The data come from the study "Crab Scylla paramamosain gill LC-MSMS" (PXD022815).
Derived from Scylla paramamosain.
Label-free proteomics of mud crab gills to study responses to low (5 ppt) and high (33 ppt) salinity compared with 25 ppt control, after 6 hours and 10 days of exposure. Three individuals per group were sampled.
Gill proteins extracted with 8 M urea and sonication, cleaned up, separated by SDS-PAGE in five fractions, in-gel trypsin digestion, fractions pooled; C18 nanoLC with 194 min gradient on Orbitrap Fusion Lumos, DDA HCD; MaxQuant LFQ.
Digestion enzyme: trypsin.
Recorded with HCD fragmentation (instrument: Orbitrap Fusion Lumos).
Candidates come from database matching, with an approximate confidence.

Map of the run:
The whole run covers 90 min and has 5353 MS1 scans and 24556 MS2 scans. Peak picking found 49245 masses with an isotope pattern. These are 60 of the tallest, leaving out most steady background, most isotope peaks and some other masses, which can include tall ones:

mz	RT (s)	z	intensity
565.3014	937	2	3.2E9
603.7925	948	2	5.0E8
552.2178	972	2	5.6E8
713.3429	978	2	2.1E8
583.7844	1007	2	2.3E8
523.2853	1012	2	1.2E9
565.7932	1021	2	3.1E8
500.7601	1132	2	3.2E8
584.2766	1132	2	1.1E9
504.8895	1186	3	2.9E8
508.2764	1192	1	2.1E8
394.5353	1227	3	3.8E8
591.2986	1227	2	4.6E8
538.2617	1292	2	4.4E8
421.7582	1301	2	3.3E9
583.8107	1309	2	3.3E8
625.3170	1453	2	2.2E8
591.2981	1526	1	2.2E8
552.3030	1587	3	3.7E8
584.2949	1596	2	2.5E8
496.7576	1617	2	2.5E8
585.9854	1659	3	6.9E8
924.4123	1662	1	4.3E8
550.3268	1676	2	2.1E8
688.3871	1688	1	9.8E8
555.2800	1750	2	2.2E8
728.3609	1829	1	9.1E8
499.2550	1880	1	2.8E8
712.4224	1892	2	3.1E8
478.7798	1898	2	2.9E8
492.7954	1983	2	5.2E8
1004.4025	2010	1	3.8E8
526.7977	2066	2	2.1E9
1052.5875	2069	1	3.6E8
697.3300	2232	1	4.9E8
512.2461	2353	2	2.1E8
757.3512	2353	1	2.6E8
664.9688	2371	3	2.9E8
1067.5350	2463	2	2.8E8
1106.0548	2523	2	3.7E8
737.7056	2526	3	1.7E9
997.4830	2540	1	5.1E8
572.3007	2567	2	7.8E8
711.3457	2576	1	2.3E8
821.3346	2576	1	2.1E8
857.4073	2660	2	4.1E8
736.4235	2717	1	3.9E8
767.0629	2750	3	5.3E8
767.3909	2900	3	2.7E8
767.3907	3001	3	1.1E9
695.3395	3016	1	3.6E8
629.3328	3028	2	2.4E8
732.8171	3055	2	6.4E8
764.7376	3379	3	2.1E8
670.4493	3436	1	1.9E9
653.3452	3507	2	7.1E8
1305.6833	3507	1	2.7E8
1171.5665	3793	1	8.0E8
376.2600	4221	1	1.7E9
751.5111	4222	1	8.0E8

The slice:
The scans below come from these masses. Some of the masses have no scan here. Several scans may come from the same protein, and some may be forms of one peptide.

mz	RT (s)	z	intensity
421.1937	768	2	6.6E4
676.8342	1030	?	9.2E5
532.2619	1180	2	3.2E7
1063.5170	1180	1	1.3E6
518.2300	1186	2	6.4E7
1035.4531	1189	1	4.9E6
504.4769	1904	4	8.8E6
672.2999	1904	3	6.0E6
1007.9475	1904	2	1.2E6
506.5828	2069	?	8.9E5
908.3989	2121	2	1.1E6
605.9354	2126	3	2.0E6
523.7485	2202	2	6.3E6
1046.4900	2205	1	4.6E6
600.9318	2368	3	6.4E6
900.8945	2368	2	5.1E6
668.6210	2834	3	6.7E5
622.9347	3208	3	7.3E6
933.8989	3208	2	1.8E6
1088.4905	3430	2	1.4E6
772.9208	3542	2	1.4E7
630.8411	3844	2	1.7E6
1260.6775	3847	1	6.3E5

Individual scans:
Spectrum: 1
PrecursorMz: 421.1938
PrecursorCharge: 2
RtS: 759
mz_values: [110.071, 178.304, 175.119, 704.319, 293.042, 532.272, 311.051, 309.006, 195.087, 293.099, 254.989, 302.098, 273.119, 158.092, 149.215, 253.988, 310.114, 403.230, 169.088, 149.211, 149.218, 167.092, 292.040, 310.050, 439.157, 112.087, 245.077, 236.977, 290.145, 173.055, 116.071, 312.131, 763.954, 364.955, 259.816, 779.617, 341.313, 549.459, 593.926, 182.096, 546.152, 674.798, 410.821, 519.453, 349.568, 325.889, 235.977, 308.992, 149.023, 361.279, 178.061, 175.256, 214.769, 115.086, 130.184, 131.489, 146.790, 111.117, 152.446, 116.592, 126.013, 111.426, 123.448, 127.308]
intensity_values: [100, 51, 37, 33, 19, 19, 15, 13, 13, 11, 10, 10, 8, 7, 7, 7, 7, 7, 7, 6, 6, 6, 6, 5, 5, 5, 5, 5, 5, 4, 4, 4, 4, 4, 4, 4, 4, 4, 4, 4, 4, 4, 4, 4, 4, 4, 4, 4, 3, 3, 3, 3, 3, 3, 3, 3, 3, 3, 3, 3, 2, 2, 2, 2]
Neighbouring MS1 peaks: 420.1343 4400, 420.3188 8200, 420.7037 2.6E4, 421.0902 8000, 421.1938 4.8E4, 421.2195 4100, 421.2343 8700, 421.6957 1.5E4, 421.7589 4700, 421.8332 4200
ID: HGDEIDR
Reliability: 0.99
Competing matches: nothing close
Source protein: Tyrosinase copper-binding domain-containing protein (O3P69_004988, A0AAW0UDF1)
Peak assignments:
m/z 110.071: imm. H
m/z 112.087: imm. R-NH3
m/z 158.092: y1-NH3+
m/z 167.092: a2+
m/z 173.055: GD internal
m/z 175.119: y1+
m/z 195.087: b2+
m/z 245.077: DE internal
m/z 273.119: y2-NH3+
m/z 290.145: y2+
m/z 302.098: GDE internal
m/z 310.114: b3+
m/z 403.230: y3+
m/z 439.157: b4+
m/z 532.272: y4+
m/z 704.319: y6+

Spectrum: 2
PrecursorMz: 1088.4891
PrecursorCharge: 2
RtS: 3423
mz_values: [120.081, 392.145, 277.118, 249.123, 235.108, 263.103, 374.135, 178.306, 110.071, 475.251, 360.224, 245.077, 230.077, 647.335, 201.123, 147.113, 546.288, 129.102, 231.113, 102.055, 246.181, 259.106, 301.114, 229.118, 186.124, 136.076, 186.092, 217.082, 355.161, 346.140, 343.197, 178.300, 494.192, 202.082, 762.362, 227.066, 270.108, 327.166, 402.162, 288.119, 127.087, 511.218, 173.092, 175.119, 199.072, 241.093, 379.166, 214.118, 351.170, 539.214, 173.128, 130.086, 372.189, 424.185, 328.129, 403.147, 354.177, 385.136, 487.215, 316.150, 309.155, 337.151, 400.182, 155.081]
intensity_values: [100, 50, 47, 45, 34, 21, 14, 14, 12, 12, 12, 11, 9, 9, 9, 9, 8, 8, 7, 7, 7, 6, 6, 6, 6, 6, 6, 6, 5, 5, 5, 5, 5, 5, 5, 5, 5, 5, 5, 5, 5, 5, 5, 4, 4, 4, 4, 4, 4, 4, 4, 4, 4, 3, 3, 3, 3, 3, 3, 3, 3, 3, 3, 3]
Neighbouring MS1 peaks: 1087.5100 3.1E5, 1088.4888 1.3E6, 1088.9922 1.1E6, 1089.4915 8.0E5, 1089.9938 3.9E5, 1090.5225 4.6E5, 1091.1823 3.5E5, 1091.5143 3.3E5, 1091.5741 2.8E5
ID: FEDFEFDLGNSLDTADNVK
Reliability: 0.99
Competing matches: nothing close
Source protein: a variant or close relative of Tyrosinase copper-binding domain-containing protein (O3P69_004988, A0AAW0UDF1)
Peak assignments:
m/z 102.055: imm. E
m/z 120.081: imm. F
m/z 129.102: y1-H2O+
m/z 130.086: y1-NH3+
m/z 147.113: y1+
m/z 155.081: TA-H2O internal
m/z 173.092: TA internal
m/z 173.128: SL-CO internal
m/z 186.124: NV-CO internal
m/z 199.072: DT-H2O internal
m/z 201.123: SL internal
m/z 202.082: NS internal
m/z 214.118: NV internal
m/z 217.082: DT internal
m/z 227.066: ED-H2O internal
m/z 229.118: DL internal
m/z 230.077: DN internal
m/z 235.108: DF-CO internal
m/z 245.077: ED internal
m/z 246.181: y2+
m/z 249.123: a2+
m/z 259.106: b2-H2O+
m/z 263.103: DF internal
m/z 270.108: DTA-H2O internal
m/z 277.118: b2+
m/z 288.119: DTA internal
m/z 301.114: ADN internal
m/z 316.150: SLD internal
m/z 343.197: y3-NH3+
m/z 360.224: y3+
m/z 372.189: LGNS internal
m/z 374.135: b3-H2O+
m/z 392.145: b3+
m/z 400.182: DLGN internal
m/z 402.162: TADN internal
m/z 403.147: DTAD internal
m/z 424.185: FEF internal
m/z 475.251: y4+
m/z 511.218: a4+
m/z 539.214: b4+
m/z 546.288: y5+
m/z 647.335: y6+
m/z 762.362: y7+

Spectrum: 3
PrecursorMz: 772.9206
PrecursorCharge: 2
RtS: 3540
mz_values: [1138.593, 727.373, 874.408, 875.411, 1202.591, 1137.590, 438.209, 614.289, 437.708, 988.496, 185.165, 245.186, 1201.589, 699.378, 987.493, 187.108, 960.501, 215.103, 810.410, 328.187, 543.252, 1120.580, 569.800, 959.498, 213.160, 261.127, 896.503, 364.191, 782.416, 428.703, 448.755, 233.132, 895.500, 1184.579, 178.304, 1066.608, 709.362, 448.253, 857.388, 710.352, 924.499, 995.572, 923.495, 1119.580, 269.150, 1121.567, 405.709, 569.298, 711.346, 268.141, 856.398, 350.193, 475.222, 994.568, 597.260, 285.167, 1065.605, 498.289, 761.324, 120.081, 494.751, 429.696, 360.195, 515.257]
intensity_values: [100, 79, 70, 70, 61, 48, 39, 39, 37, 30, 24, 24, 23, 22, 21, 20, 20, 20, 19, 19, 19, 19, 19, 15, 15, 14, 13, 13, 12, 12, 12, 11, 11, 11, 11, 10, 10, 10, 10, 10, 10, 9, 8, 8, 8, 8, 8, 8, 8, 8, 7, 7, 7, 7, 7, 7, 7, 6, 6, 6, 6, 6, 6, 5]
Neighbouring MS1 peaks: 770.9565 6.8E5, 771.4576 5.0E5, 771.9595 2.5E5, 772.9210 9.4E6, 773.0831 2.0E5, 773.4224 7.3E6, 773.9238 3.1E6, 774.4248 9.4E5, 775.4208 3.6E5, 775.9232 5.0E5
ID: QREEALM[+15.9949]LVDVLL
Reliability: 0.99
Competing matches: nothing close
Source protein: Tyrosinase copper-binding domain-containing protein (O3P69_004988, A0AAW0UDF1)
Peak assignments:
m/z 245.186: y2+
m/z 268.141: b2-NH3+
m/z 285.167: b2+
m/z 328.187: LVD internal
m/z 360.195: M[+15.9949]LV internal
m/z 364.191: b6++
m/z 428.703: b7-H2O++
m/z 437.708: b7++
m/z 438.209: b7++ isotope
m/z 475.222: M[+15.9949]LVD internal
m/z 515.257: a4+
m/z 543.252: b4+
m/z 597.260: b5-NH3+
m/z 614.289: b5+
m/z 699.378: a6+
m/z 709.362: b6-H2O+
m/z 710.352: b6-NH3+
m/z 727.373: b6+
m/z 810.410: b7-CH4SO+
m/z 856.398: b7-H2O+
m/z 857.388: b7-NH3+
m/z 874.408: b7+
m/z 875.411: b7+ isotope
m/z 923.495: b8-CH4SO+
m/z 924.499: b8-CH4SO+ isotope
m/z 959.498: a8+
m/z 987.493: b8+
m/z 1137.590: b10-CH4SO+
m/z 1201.589: b10+

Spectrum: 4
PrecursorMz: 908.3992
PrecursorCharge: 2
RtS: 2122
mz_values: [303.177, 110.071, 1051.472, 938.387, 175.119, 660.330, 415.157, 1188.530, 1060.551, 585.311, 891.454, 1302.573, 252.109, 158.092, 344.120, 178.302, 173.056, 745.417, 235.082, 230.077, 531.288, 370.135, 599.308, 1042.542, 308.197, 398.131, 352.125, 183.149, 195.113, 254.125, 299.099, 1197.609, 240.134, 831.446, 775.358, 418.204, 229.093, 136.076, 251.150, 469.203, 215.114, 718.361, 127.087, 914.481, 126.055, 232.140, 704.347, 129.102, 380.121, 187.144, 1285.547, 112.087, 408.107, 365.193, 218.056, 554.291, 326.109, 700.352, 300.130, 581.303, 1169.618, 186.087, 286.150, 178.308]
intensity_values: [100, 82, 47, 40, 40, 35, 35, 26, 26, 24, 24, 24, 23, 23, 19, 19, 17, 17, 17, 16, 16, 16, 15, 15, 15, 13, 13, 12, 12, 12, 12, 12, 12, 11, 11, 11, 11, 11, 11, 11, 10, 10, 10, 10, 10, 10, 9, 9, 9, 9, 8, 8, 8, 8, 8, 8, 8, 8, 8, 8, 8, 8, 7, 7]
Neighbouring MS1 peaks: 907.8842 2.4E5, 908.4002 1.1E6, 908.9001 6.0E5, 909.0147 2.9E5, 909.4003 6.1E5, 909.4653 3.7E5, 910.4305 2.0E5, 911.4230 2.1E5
ID: DGGNAVNHLM[+31.9898]DELDAGR
Reliability: 0.90
Competing matches: nothing close
Source protein: Tyrosinase copper-binding domain-containing protein (O3P69_004988, A0AAW0UDF1)
Peak assignments:
m/z 110.071: imm. H
m/z 112.087: imm. R-NH3
m/z 158.092: y1-NH3+
m/z 173.056: b2+
m/z 175.119: y1+
m/z 186.087: NA internal
m/z 215.114: y2-NH3+
m/z 229.093: GGN internal
m/z 230.077: b3+
m/z 232.140: y2+
m/z 251.150: HL internal
m/z 252.109: NH internal
m/z 286.150: y3-NH3+
m/z 300.130: GGNA internal
m/z 303.177: y3+
m/z 326.109: b4-H2O+
m/z 344.120: b4+
m/z 365.193: NHL internal
m/z 398.131: b5-NH3+
m/z 408.107: M[+31.9898]DE internal
m/z 415.157: b5+
m/z 418.204: y4+
m/z 531.288: y5+
m/z 660.330: y6+
m/z 775.358: y7+
m/z 938.387: y8+
m/z 1051.472: y9+
m/z 1188.530: y10+
m/z 1285.547: y11-NH3+
m/z 1302.573: y11+

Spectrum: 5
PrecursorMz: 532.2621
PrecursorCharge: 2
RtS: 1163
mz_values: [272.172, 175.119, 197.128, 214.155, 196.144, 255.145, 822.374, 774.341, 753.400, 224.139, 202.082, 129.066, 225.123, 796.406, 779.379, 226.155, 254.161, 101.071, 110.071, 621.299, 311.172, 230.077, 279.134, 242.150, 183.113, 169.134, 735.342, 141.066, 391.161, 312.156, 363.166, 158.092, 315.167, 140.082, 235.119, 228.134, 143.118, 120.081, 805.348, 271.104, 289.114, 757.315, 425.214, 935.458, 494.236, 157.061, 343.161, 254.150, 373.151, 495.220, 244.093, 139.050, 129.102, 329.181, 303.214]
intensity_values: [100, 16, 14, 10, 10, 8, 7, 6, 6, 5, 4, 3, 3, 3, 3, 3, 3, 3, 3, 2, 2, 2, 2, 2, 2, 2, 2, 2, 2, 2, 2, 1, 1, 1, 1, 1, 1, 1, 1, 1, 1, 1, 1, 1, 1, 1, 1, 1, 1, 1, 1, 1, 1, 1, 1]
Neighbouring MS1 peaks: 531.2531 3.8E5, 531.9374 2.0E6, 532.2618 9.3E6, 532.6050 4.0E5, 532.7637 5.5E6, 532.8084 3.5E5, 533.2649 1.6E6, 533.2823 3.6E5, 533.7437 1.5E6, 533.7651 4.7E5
ID: QLSNSFDPR
Reliability: 0.99
Competing matches: nothing close
Source protein: Tyrosinase copper-binding domain-containing protein (O3P69_004988, A0AAW0UDF1)
Peak assignments:
m/z 101.071: a1+
m/z 120.081: imm. F
m/z 158.092: y1-NH3+
m/z 175.119: y1+
m/z 202.082: SN internal
m/z 214.155: a2+
m/z 224.139: b2-H2O+
m/z 225.123: b2-NH3+
m/z 242.150: b2+
m/z 254.161: y2-H2O+
m/z 255.145: y2-NH3+
m/z 271.104: SNS-H2O internal
m/z 272.172: y2+
m/z 289.114: SNS internal
m/z 311.172: b3-H2O+
m/z 312.156: b3-NH3+
m/z 315.167: LSN internal
m/z 329.181: b3+
m/z 425.214: b4-H2O+
m/z 621.299: y5+
m/z 735.342: y6+
m/z 774.341: b7-H2O+
m/z 805.348: y7-NH3+
m/z 822.374: y7+
m/z 935.458: y8+

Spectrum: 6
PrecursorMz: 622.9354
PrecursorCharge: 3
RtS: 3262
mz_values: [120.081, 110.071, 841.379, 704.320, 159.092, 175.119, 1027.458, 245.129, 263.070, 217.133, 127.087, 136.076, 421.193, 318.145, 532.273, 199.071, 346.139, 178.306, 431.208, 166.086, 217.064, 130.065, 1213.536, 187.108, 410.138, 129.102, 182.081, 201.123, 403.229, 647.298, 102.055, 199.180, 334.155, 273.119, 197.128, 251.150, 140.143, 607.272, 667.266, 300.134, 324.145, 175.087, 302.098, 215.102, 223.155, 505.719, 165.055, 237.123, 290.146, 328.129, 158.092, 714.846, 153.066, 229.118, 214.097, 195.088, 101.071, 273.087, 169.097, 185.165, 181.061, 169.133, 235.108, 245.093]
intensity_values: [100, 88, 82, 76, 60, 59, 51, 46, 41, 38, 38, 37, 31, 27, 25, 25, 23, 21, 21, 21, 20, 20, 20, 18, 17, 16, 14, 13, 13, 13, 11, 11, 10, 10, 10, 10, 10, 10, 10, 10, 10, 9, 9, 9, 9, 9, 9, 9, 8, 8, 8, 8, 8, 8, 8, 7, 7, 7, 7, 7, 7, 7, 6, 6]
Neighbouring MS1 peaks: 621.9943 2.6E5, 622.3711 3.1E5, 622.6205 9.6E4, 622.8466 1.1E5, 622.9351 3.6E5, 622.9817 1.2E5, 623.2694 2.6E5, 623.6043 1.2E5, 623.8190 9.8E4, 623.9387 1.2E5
Against scan 1, the neutral mass is about 1025.41 Da heavier. Shared peaks include scan 1's y1+, y2+, y3+, y4+ and y6+.
ID: M[+15.9949]DFPFWWHGDEIDR
Reliability: 0.99
Competing matches: nothing close
Source protein: Tyrosinase copper-binding domain-containing protein (O3P69_004988, A0AAW0UDF1)
Peak assignments:
m/z 102.055: imm. E
m/z 110.071: imm. H
m/z 120.081: imm. F
m/z 158.092: y1-NH3+
m/z 159.092: imm. W
m/z 175.119: y1+
m/z 195.088: HG internal
m/z 199.071: b2-CH4SO+
m/z 201.123: ID-CO internal
m/z 217.133: FP-CO internal
m/z 229.118: ID internal
m/z 245.129: FP internal
m/z 263.070: b2+
m/z 273.119: y2-NH3+
m/z 290.146: y2+
m/z 302.098: GDE internal
m/z 324.145: WH internal
m/z 334.155: FW internal
m/z 346.139: b3-CH4SO+
m/z 403.229: y3+
m/z 410.138: b3+
m/z 421.193: y7++
m/z 431.208: PFW internal
m/z 505.719: y8-NH3++
m/z 532.273: y4+
m/z 607.272: y9++
m/z 647.298: y5+
m/z 704.320: y6+
m/z 841.379: y7+
m/z 1027.458: y8+
m/z 1213.536: y9+

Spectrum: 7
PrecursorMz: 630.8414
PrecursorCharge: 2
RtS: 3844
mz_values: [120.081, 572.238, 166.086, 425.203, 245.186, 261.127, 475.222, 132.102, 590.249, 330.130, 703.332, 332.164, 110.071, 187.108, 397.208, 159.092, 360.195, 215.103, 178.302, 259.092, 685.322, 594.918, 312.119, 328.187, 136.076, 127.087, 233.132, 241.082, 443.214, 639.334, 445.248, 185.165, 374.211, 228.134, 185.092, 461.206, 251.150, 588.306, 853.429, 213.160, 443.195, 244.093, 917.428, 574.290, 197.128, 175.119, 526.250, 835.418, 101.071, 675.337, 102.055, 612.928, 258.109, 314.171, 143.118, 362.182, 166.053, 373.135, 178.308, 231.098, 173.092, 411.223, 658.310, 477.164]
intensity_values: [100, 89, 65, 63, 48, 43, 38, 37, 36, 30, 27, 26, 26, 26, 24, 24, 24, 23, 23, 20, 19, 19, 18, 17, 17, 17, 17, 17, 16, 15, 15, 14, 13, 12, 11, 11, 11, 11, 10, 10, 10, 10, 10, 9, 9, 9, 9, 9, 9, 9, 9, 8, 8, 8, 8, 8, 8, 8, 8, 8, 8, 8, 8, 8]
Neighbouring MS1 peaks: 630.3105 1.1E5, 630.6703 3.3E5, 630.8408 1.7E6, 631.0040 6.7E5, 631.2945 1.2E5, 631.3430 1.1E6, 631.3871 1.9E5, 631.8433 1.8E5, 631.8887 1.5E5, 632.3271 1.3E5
Relative to scan 3, this peptide measures about 284.16 Da lighter. Shared peaks include that scan's y2+. Moved by the same mass: scan 3's b4+ to 259.092 (b2+ here), b5+ to 330.130 (b3+ here), b6+ to 443.214 (b4+ here), b7+ to 590.249 (b5+ here), b8+ to 703.332 (b6+ here).
ID: EEALM[+15.9949]LVDVLL
Reliability: 0.99
Competing matches: nothing close
Source protein: Tyrosinase copper-binding domain-containing protein (O3P69_004988, A0AAW0UDF1)
Peak assignments:
m/z 102.055: a1+
m/z 132.102: y1+
m/z 231.098: a2+
m/z 241.082: b2-H2O+
m/z 245.186: y2+
m/z 259.092: b2+
m/z 312.119: b3-H2O+
m/z 314.171: EAL internal
m/z 328.187: LVD internal
m/z 330.130: b3+
m/z 332.164: ALM[+15.9949] internal
m/z 360.195: M[+15.9949]LV internal
m/z 374.211: LM[+15.9949]L internal
m/z 425.203: b4-H2O+
m/z 443.214: b4+
m/z 445.248: ALM[+15.9949]L internal
m/z 461.206: EALM[+15.9949] internal
m/z 475.222: M[+15.9949]LVD internal
m/z 526.250: b5-CH4SO+
m/z 572.238: b5-H2O+
m/z 590.249: b5+
m/z 639.334: b6-CH4SO+
m/z 675.337: a6+
m/z 685.322: b6-H2O+
m/z 703.332: b6+
m/z 853.429: b8-CH4SO+
m/z 917.428: b8+

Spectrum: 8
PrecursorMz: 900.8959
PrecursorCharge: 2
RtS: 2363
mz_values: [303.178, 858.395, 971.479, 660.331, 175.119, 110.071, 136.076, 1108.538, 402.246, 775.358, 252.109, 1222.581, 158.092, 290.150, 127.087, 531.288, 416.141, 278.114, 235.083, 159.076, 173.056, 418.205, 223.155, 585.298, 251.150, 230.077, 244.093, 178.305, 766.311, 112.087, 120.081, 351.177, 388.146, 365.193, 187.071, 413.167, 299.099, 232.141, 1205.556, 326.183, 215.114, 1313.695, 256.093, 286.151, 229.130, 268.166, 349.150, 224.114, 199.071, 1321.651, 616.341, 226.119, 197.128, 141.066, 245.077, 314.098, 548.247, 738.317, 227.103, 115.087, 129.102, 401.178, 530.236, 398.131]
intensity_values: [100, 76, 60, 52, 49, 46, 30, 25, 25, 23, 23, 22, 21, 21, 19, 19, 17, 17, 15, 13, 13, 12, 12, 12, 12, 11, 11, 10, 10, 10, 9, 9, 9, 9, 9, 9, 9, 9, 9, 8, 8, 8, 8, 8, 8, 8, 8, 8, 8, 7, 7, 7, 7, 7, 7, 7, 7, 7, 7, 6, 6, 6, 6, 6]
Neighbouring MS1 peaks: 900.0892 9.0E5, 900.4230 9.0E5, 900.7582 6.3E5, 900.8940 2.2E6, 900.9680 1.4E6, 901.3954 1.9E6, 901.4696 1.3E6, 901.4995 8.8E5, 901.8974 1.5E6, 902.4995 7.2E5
Against scan 4, the neutral mass is about 15.01 Da lighter. Recurring here: that scan's b3+, y1+, y2+, y3+, y4+, y5+, y6+ and y7+.
ID: DGGN[+0.9840]AVNHLM[+15.9949]DELDAGR
Reliability: 0.95
Competing matches: nothing close
Source protein: Tyrosinase copper-binding domain-containing protein (O3P69_004988, A0AAW0UDF1)
Peak assignments:
m/z 110.071: imm. H
m/z 112.087: imm. R-NH3
m/z 158.092: y1-NH3+
m/z 173.056: b2+
m/z 175.119: y1+
m/z 215.114: y2-NH3+
m/z 230.077: b3+
m/z 232.141: y2+
m/z 244.093: GN[+0.9840]A internal
m/z 286.151: y3-NH3+
m/z 303.178: y3+
m/z 351.177: VNH internal
m/z 365.193: NHL internal
m/z 388.146: a5+
m/z 398.131: b5-H2O+
m/z 401.178: y4-NH3+
m/z 416.141: b5+
m/z 418.205: y4+
m/z 531.288: y5+
m/z 660.331: y6+
m/z 738.317: a8+
m/z 766.311: b8+
m/z 775.358: y7+
m/z 858.395: y8-CH4SO+
m/z 971.479: y9-CH4SO+
m/z 1108.538: y10-CH4SO+
m/z 1222.581: y11-CH4SO+
m/z 1321.651: y12-CH4SO+

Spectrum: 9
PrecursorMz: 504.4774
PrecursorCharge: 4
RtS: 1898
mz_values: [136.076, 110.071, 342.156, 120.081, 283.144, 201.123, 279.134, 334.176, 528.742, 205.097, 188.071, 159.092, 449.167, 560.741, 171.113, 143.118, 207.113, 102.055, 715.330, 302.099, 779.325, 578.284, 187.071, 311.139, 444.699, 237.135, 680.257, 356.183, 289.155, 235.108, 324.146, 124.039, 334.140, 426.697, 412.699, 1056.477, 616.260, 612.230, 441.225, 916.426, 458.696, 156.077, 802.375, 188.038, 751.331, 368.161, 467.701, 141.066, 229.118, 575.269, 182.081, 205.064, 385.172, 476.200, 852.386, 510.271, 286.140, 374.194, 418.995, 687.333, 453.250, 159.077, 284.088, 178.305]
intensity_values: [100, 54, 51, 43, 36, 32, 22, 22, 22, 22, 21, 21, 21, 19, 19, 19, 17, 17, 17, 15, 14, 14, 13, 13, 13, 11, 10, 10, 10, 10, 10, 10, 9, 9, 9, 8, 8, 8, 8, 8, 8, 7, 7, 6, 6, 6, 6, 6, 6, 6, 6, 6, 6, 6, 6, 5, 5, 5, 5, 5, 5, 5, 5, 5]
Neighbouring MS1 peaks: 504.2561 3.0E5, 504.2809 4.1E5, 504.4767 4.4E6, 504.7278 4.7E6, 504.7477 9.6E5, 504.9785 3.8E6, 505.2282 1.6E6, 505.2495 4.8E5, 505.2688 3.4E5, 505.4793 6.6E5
ID: VAYFGEDIGM[+15.9949]NSHHVHW
Reliability: 0.99
Competing matches: nothing close
Source protein: Tyrosinase copper-binding domain-containing protein (O3P69_004988, A0AAW0UDF1)
Peak assignments:
m/z 102.055: imm. E
m/z 110.071: imm. H
m/z 120.081: imm. F
m/z 136.076: imm. Y
m/z 143.118: a2+
m/z 159.077: GE-CO internal
m/z 159.092: imm. W
m/z 171.113: b2+
m/z 187.071: GE internal
m/z 201.123: DI-CO internal
m/z 205.064: GM[+15.9949] internal
m/z 205.097: y1+
m/z 207.113: AY-CO internal
m/z 229.118: DI internal
m/z 235.108: AY internal
m/z 237.135: HV internal
m/z 283.144: YF-CO internal
m/z 284.088: GED-H2O internal
m/z 286.140: DIG internal
m/z 302.099: GED internal
m/z 311.139: YF internal
m/z 324.146: y2-H2O+
m/z 334.140: FGE internal
m/z 334.176: b3+
m/z 342.156: y2+
m/z 368.161: YFG internal
m/z 374.194: HHV internal
m/z 441.225: y3+
m/z 449.167: FGED internal
m/z 476.200: NSHH internal
m/z 528.742: y9-CH4SO++
m/z 560.741: y9++
m/z 578.284: y4+
m/z 779.325: b14-NH3++
m/z 802.375: y6+
m/z 916.426: y7+
m/z 1056.477: y9-CH4SO+

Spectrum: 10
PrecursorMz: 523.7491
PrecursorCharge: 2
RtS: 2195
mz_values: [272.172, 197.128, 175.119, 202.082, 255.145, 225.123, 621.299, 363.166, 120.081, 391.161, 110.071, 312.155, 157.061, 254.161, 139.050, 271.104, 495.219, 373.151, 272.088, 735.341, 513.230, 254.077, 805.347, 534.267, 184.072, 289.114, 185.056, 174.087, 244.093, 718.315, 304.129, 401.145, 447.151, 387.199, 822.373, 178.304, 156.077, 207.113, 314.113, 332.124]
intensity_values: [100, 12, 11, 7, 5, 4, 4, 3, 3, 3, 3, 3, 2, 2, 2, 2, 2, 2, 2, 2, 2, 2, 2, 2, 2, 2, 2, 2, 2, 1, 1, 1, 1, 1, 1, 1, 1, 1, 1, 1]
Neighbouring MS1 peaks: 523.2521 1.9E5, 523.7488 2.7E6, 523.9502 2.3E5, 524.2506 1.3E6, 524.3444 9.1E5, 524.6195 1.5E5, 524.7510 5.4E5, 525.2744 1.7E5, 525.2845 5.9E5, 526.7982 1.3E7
Compared with scan 5, this peptide measures about 17.03 Da lighter. The peaks in common include that scan's y1+, y2+, y5+, y6+ and y7+. Shifted by that mass: that scan's b2+ to 225.123, b3+ to 312.155.
ID: [-17.0265]-QLSNSFDPR
Reliability: 0.99
Competing matches: nothing close
Source protein: Tyrosinase copper-binding domain-containing protein (O3P69_004988, A0AAW0UDF1)
Peak assignments:
m/z 120.081: imm. F
m/z 174.087: SN-CO internal
m/z 175.119: y1+
m/z 184.072: SN-H2O internal
m/z 197.128: a2+
m/z 202.082: SN internal
m/z 207.113: b2-H2O+
m/z 225.123: b2+
m/z 254.161: y2-H2O+
m/z 255.145: y2-NH3+
m/z 271.104: SNS-H2O internal
m/z 272.172: y2+
m/z 289.114: SNS internal
m/z 312.155: b3+
m/z 387.199: y3+
m/z 495.219: b5-H2O+
m/z 513.230: b5+
m/z 534.267: y4+
m/z 621.299: y5+
m/z 718.315: y6-NH3+
m/z 735.341: y6+
m/z 805.347: y7-NH3+
m/z 822.373: y7+

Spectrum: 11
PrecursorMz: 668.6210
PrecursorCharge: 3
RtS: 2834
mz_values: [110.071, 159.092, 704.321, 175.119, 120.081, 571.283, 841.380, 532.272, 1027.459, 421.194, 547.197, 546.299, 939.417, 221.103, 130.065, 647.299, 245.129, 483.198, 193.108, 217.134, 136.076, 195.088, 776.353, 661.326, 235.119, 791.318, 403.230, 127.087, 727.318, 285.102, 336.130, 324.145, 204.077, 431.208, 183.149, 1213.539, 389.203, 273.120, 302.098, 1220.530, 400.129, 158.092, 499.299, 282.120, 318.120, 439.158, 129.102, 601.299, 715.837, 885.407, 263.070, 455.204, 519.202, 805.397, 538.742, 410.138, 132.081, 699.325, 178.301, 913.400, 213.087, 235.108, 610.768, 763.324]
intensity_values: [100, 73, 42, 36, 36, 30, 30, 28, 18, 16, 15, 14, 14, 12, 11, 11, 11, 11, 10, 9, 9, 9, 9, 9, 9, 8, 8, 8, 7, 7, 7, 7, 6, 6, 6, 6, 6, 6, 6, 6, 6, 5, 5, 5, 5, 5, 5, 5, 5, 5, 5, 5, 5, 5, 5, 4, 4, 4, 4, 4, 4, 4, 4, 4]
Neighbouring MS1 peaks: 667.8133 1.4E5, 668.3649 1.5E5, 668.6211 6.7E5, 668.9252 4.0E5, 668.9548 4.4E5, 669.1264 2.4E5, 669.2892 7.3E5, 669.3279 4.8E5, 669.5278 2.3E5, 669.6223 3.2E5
Relative to scan 6, the neutral mass is about 137.06 Da heavier. The peaks in common include that scan's y3+, y4+, y5+, y6+, y7+, y7++, y8+ and y9+. Shifted by that mass: scan 6's b2+ to 400.129 (b3+ here), b3+ to 547.197 (b4+ here).
ID: HM[+15.9949]DFPFWWHGDEIDR
Reliability: 0.99
Competing matches: nothing close
Source protein: Tyrosinase copper-binding domain-containing protein (O3P69_004988, A0AAW0UDF1)
Peak assignments:
m/z 110.071: imm. H
m/z 120.081: imm. F
m/z 158.092: y1-NH3+
m/z 159.092: imm. W
m/z 175.119: y1+
m/z 195.088: HG internal
m/z 217.134: FP-CO internal
m/z 221.103: b2-CH4SO+
m/z 245.129: FP internal
m/z 263.070: M[+15.9949]D internal
m/z 273.120: y2-NH3+
m/z 285.102: b2+
m/z 302.098: GDE internal
m/z 324.145: WH internal
m/z 336.130: b3-CH4SO+
m/z 400.129: b3+
m/z 403.230: y3+
m/z 410.138: M[+15.9949]DF internal
m/z 421.194: y7++
m/z 431.208: PFW internal
m/z 439.158: HGDE internal
m/z 483.198: b4-CH4SO+
m/z 519.202: a4+
m/z 532.272: y4+
m/z 547.197: b4+
m/z 647.299: y5+
m/z 704.321: y6+
m/z 727.318: b6-CH4SO+
m/z 763.324: a6+
m/z 791.318: b6+
m/z 841.380: y7+
m/z 913.400: b7-CH4SO+
m/z 1027.459: y8+
m/z 1213.539: y9+

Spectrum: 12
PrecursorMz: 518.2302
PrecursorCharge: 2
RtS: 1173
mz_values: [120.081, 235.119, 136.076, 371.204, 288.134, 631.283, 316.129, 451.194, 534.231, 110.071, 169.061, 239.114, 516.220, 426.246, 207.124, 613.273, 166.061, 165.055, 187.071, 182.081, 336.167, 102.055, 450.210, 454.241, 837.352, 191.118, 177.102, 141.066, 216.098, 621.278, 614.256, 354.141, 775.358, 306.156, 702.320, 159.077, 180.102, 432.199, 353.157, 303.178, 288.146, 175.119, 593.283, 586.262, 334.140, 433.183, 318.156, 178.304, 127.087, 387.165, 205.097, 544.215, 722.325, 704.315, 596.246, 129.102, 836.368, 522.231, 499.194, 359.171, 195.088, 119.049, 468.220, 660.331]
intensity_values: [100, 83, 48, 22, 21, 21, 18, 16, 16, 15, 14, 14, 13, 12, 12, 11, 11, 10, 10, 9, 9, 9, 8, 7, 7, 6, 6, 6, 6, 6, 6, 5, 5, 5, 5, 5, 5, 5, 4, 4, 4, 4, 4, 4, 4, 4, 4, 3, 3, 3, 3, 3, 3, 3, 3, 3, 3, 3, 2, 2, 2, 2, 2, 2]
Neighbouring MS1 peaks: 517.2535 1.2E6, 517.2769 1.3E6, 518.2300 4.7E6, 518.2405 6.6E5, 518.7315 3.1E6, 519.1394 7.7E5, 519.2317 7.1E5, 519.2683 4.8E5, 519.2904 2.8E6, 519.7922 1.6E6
ID: EGFAPHTNY
Reliability: 0.99
Competing matches: nothing close
Source protein: Tyrosinase copper-binding domain-containing protein (O3P69_004988, A0AAW0UDF1)
Peak assignments:
m/z 102.055: a1+
m/z 110.071: imm. H
m/z 120.081: imm. F
m/z 136.076: imm. Y
m/z 159.077: a2+
m/z 169.061: b2-H2O+
m/z 177.102: GF-CO internal
m/z 182.081: y1+
m/z 187.071: b2+
m/z 205.097: GF internal
m/z 207.124: PH-CO internal
m/z 216.098: TN internal
m/z 235.119: PH internal
m/z 239.114: HT internal
m/z 306.156: APH internal
m/z 316.129: b3-H2O+
m/z 318.156: PHT-H2O internal
m/z 334.140: b3+
m/z 336.167: PHT internal
m/z 353.157: HTN internal
m/z 387.165: b4-H2O+
m/z 450.210: PHTN internal
m/z 516.220: y4-H2O+
m/z 534.231: y4+
m/z 613.273: y5-H2O+
m/z 614.256: y5-NH3+
m/z 621.278: b6-H2O+
m/z 631.283: y5+
m/z 702.320: y6+
m/z 722.325: b7-H2O+
m/z 836.368: b8-H2O+
m/z 837.352: b8-NH3+

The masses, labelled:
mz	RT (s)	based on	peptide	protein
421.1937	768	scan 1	HGDEIDR	Tyrosinase copper-binding domain-containing protein (A0AAW0UDF1)
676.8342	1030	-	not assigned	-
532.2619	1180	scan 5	QLSNSFDPR	Tyrosinase copper-binding domain-containing protein (A0AAW0UDF1)
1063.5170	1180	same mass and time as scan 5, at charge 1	QLSNSFDPR	Tyrosinase copper-binding domain-containing protein (A0AAW0UDF1)
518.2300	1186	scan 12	EGFAPHTNY	Tyrosinase copper-binding domain-containing protein (A0AAW0UDF1)
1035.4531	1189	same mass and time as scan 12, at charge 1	EGFAPHTNY	Tyrosinase copper-binding domain-containing protein (A0AAW0UDF1)
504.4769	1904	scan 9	VAYFGEDIGM[+15.9949]NSHHVHW	Tyrosinase copper-binding domain-containing protein (A0AAW0UDF1)
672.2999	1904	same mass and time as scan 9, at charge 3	VAYFGEDIGM[+15.9949]NSHHVHW	Tyrosinase copper-binding domain-containing protein (A0AAW0UDF1)
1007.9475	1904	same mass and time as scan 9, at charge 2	VAYFGEDIGM[+15.9949]NSHHVHW	Tyrosinase copper-binding domain-containing protein (A0AAW0UDF1)
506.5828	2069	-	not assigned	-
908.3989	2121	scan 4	DGGNAVNHLM[+31.9898]DELDAGR	Tyrosinase copper-binding domain-containing protein (A0AAW0UDF1)
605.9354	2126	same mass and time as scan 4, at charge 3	DGGNAVNHLM[+31.9898]DELDAGR	Tyrosinase copper-binding domain-containing protein (A0AAW0UDF1)
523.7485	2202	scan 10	[-17.0265]-QLSNSFDPR	Tyrosinase copper-binding domain-containing protein (A0AAW0UDF1)
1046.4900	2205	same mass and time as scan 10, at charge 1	[-17.0265]-QLSNSFDPR	Tyrosinase copper-binding domain-containing protein (A0AAW0UDF1)
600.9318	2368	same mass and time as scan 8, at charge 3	DGGN[+0.9840]AVNHLM[+15.9949]DELDAGR	Tyrosinase copper-binding domain-containing protein (A0AAW0UDF1)
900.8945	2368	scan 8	DGGN[+0.9840]AVNHLM[+15.9949]DELDAGR	Tyrosinase copper-binding domain-containing protein (A0AAW0UDF1)
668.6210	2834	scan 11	HM[+15.9949]DFPFWWHGDEIDR	Tyrosinase copper-binding domain-containing protein (A0AAW0UDF1)
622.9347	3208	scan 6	M[+15.9949]DFPFWWHGDEIDR	Tyrosinase copper-binding domain-containing protein (A0AAW0UDF1)
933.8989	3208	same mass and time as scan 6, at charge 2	M[+15.9949]DFPFWWHGDEIDR	Tyrosinase copper-binding domain-containing protein (A0AAW0UDF1)
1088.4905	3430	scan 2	FEDFEFDLGNSLDTADNVK	a variant or close relative of Tyrosinase copper-binding domain-containing protein (A0AAW0UDF1)
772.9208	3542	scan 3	QREEALM[+15.9949]LVDVLL	Tyrosinase copper-binding domain-containing protein (A0AAW0UDF1)
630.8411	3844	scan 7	EEALM[+15.9949]LVDVLL	Tyrosinase copper-binding domain-containing protein (A0AAW0UDF1)
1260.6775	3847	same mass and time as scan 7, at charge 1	EEALM[+15.9949]LVDVLL	Tyrosinase copper-binding domain-containing protein (A0AAW0UDF1)

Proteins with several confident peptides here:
- Scans 1, 2, 3, 4, 5, 6, 7, 8, 9, 10, 11 and 12: 10 peptides of Tyrosinase copper-binding domain-containing protein (O3P69_004988, A0AAW0UDF1) or of its close relatives.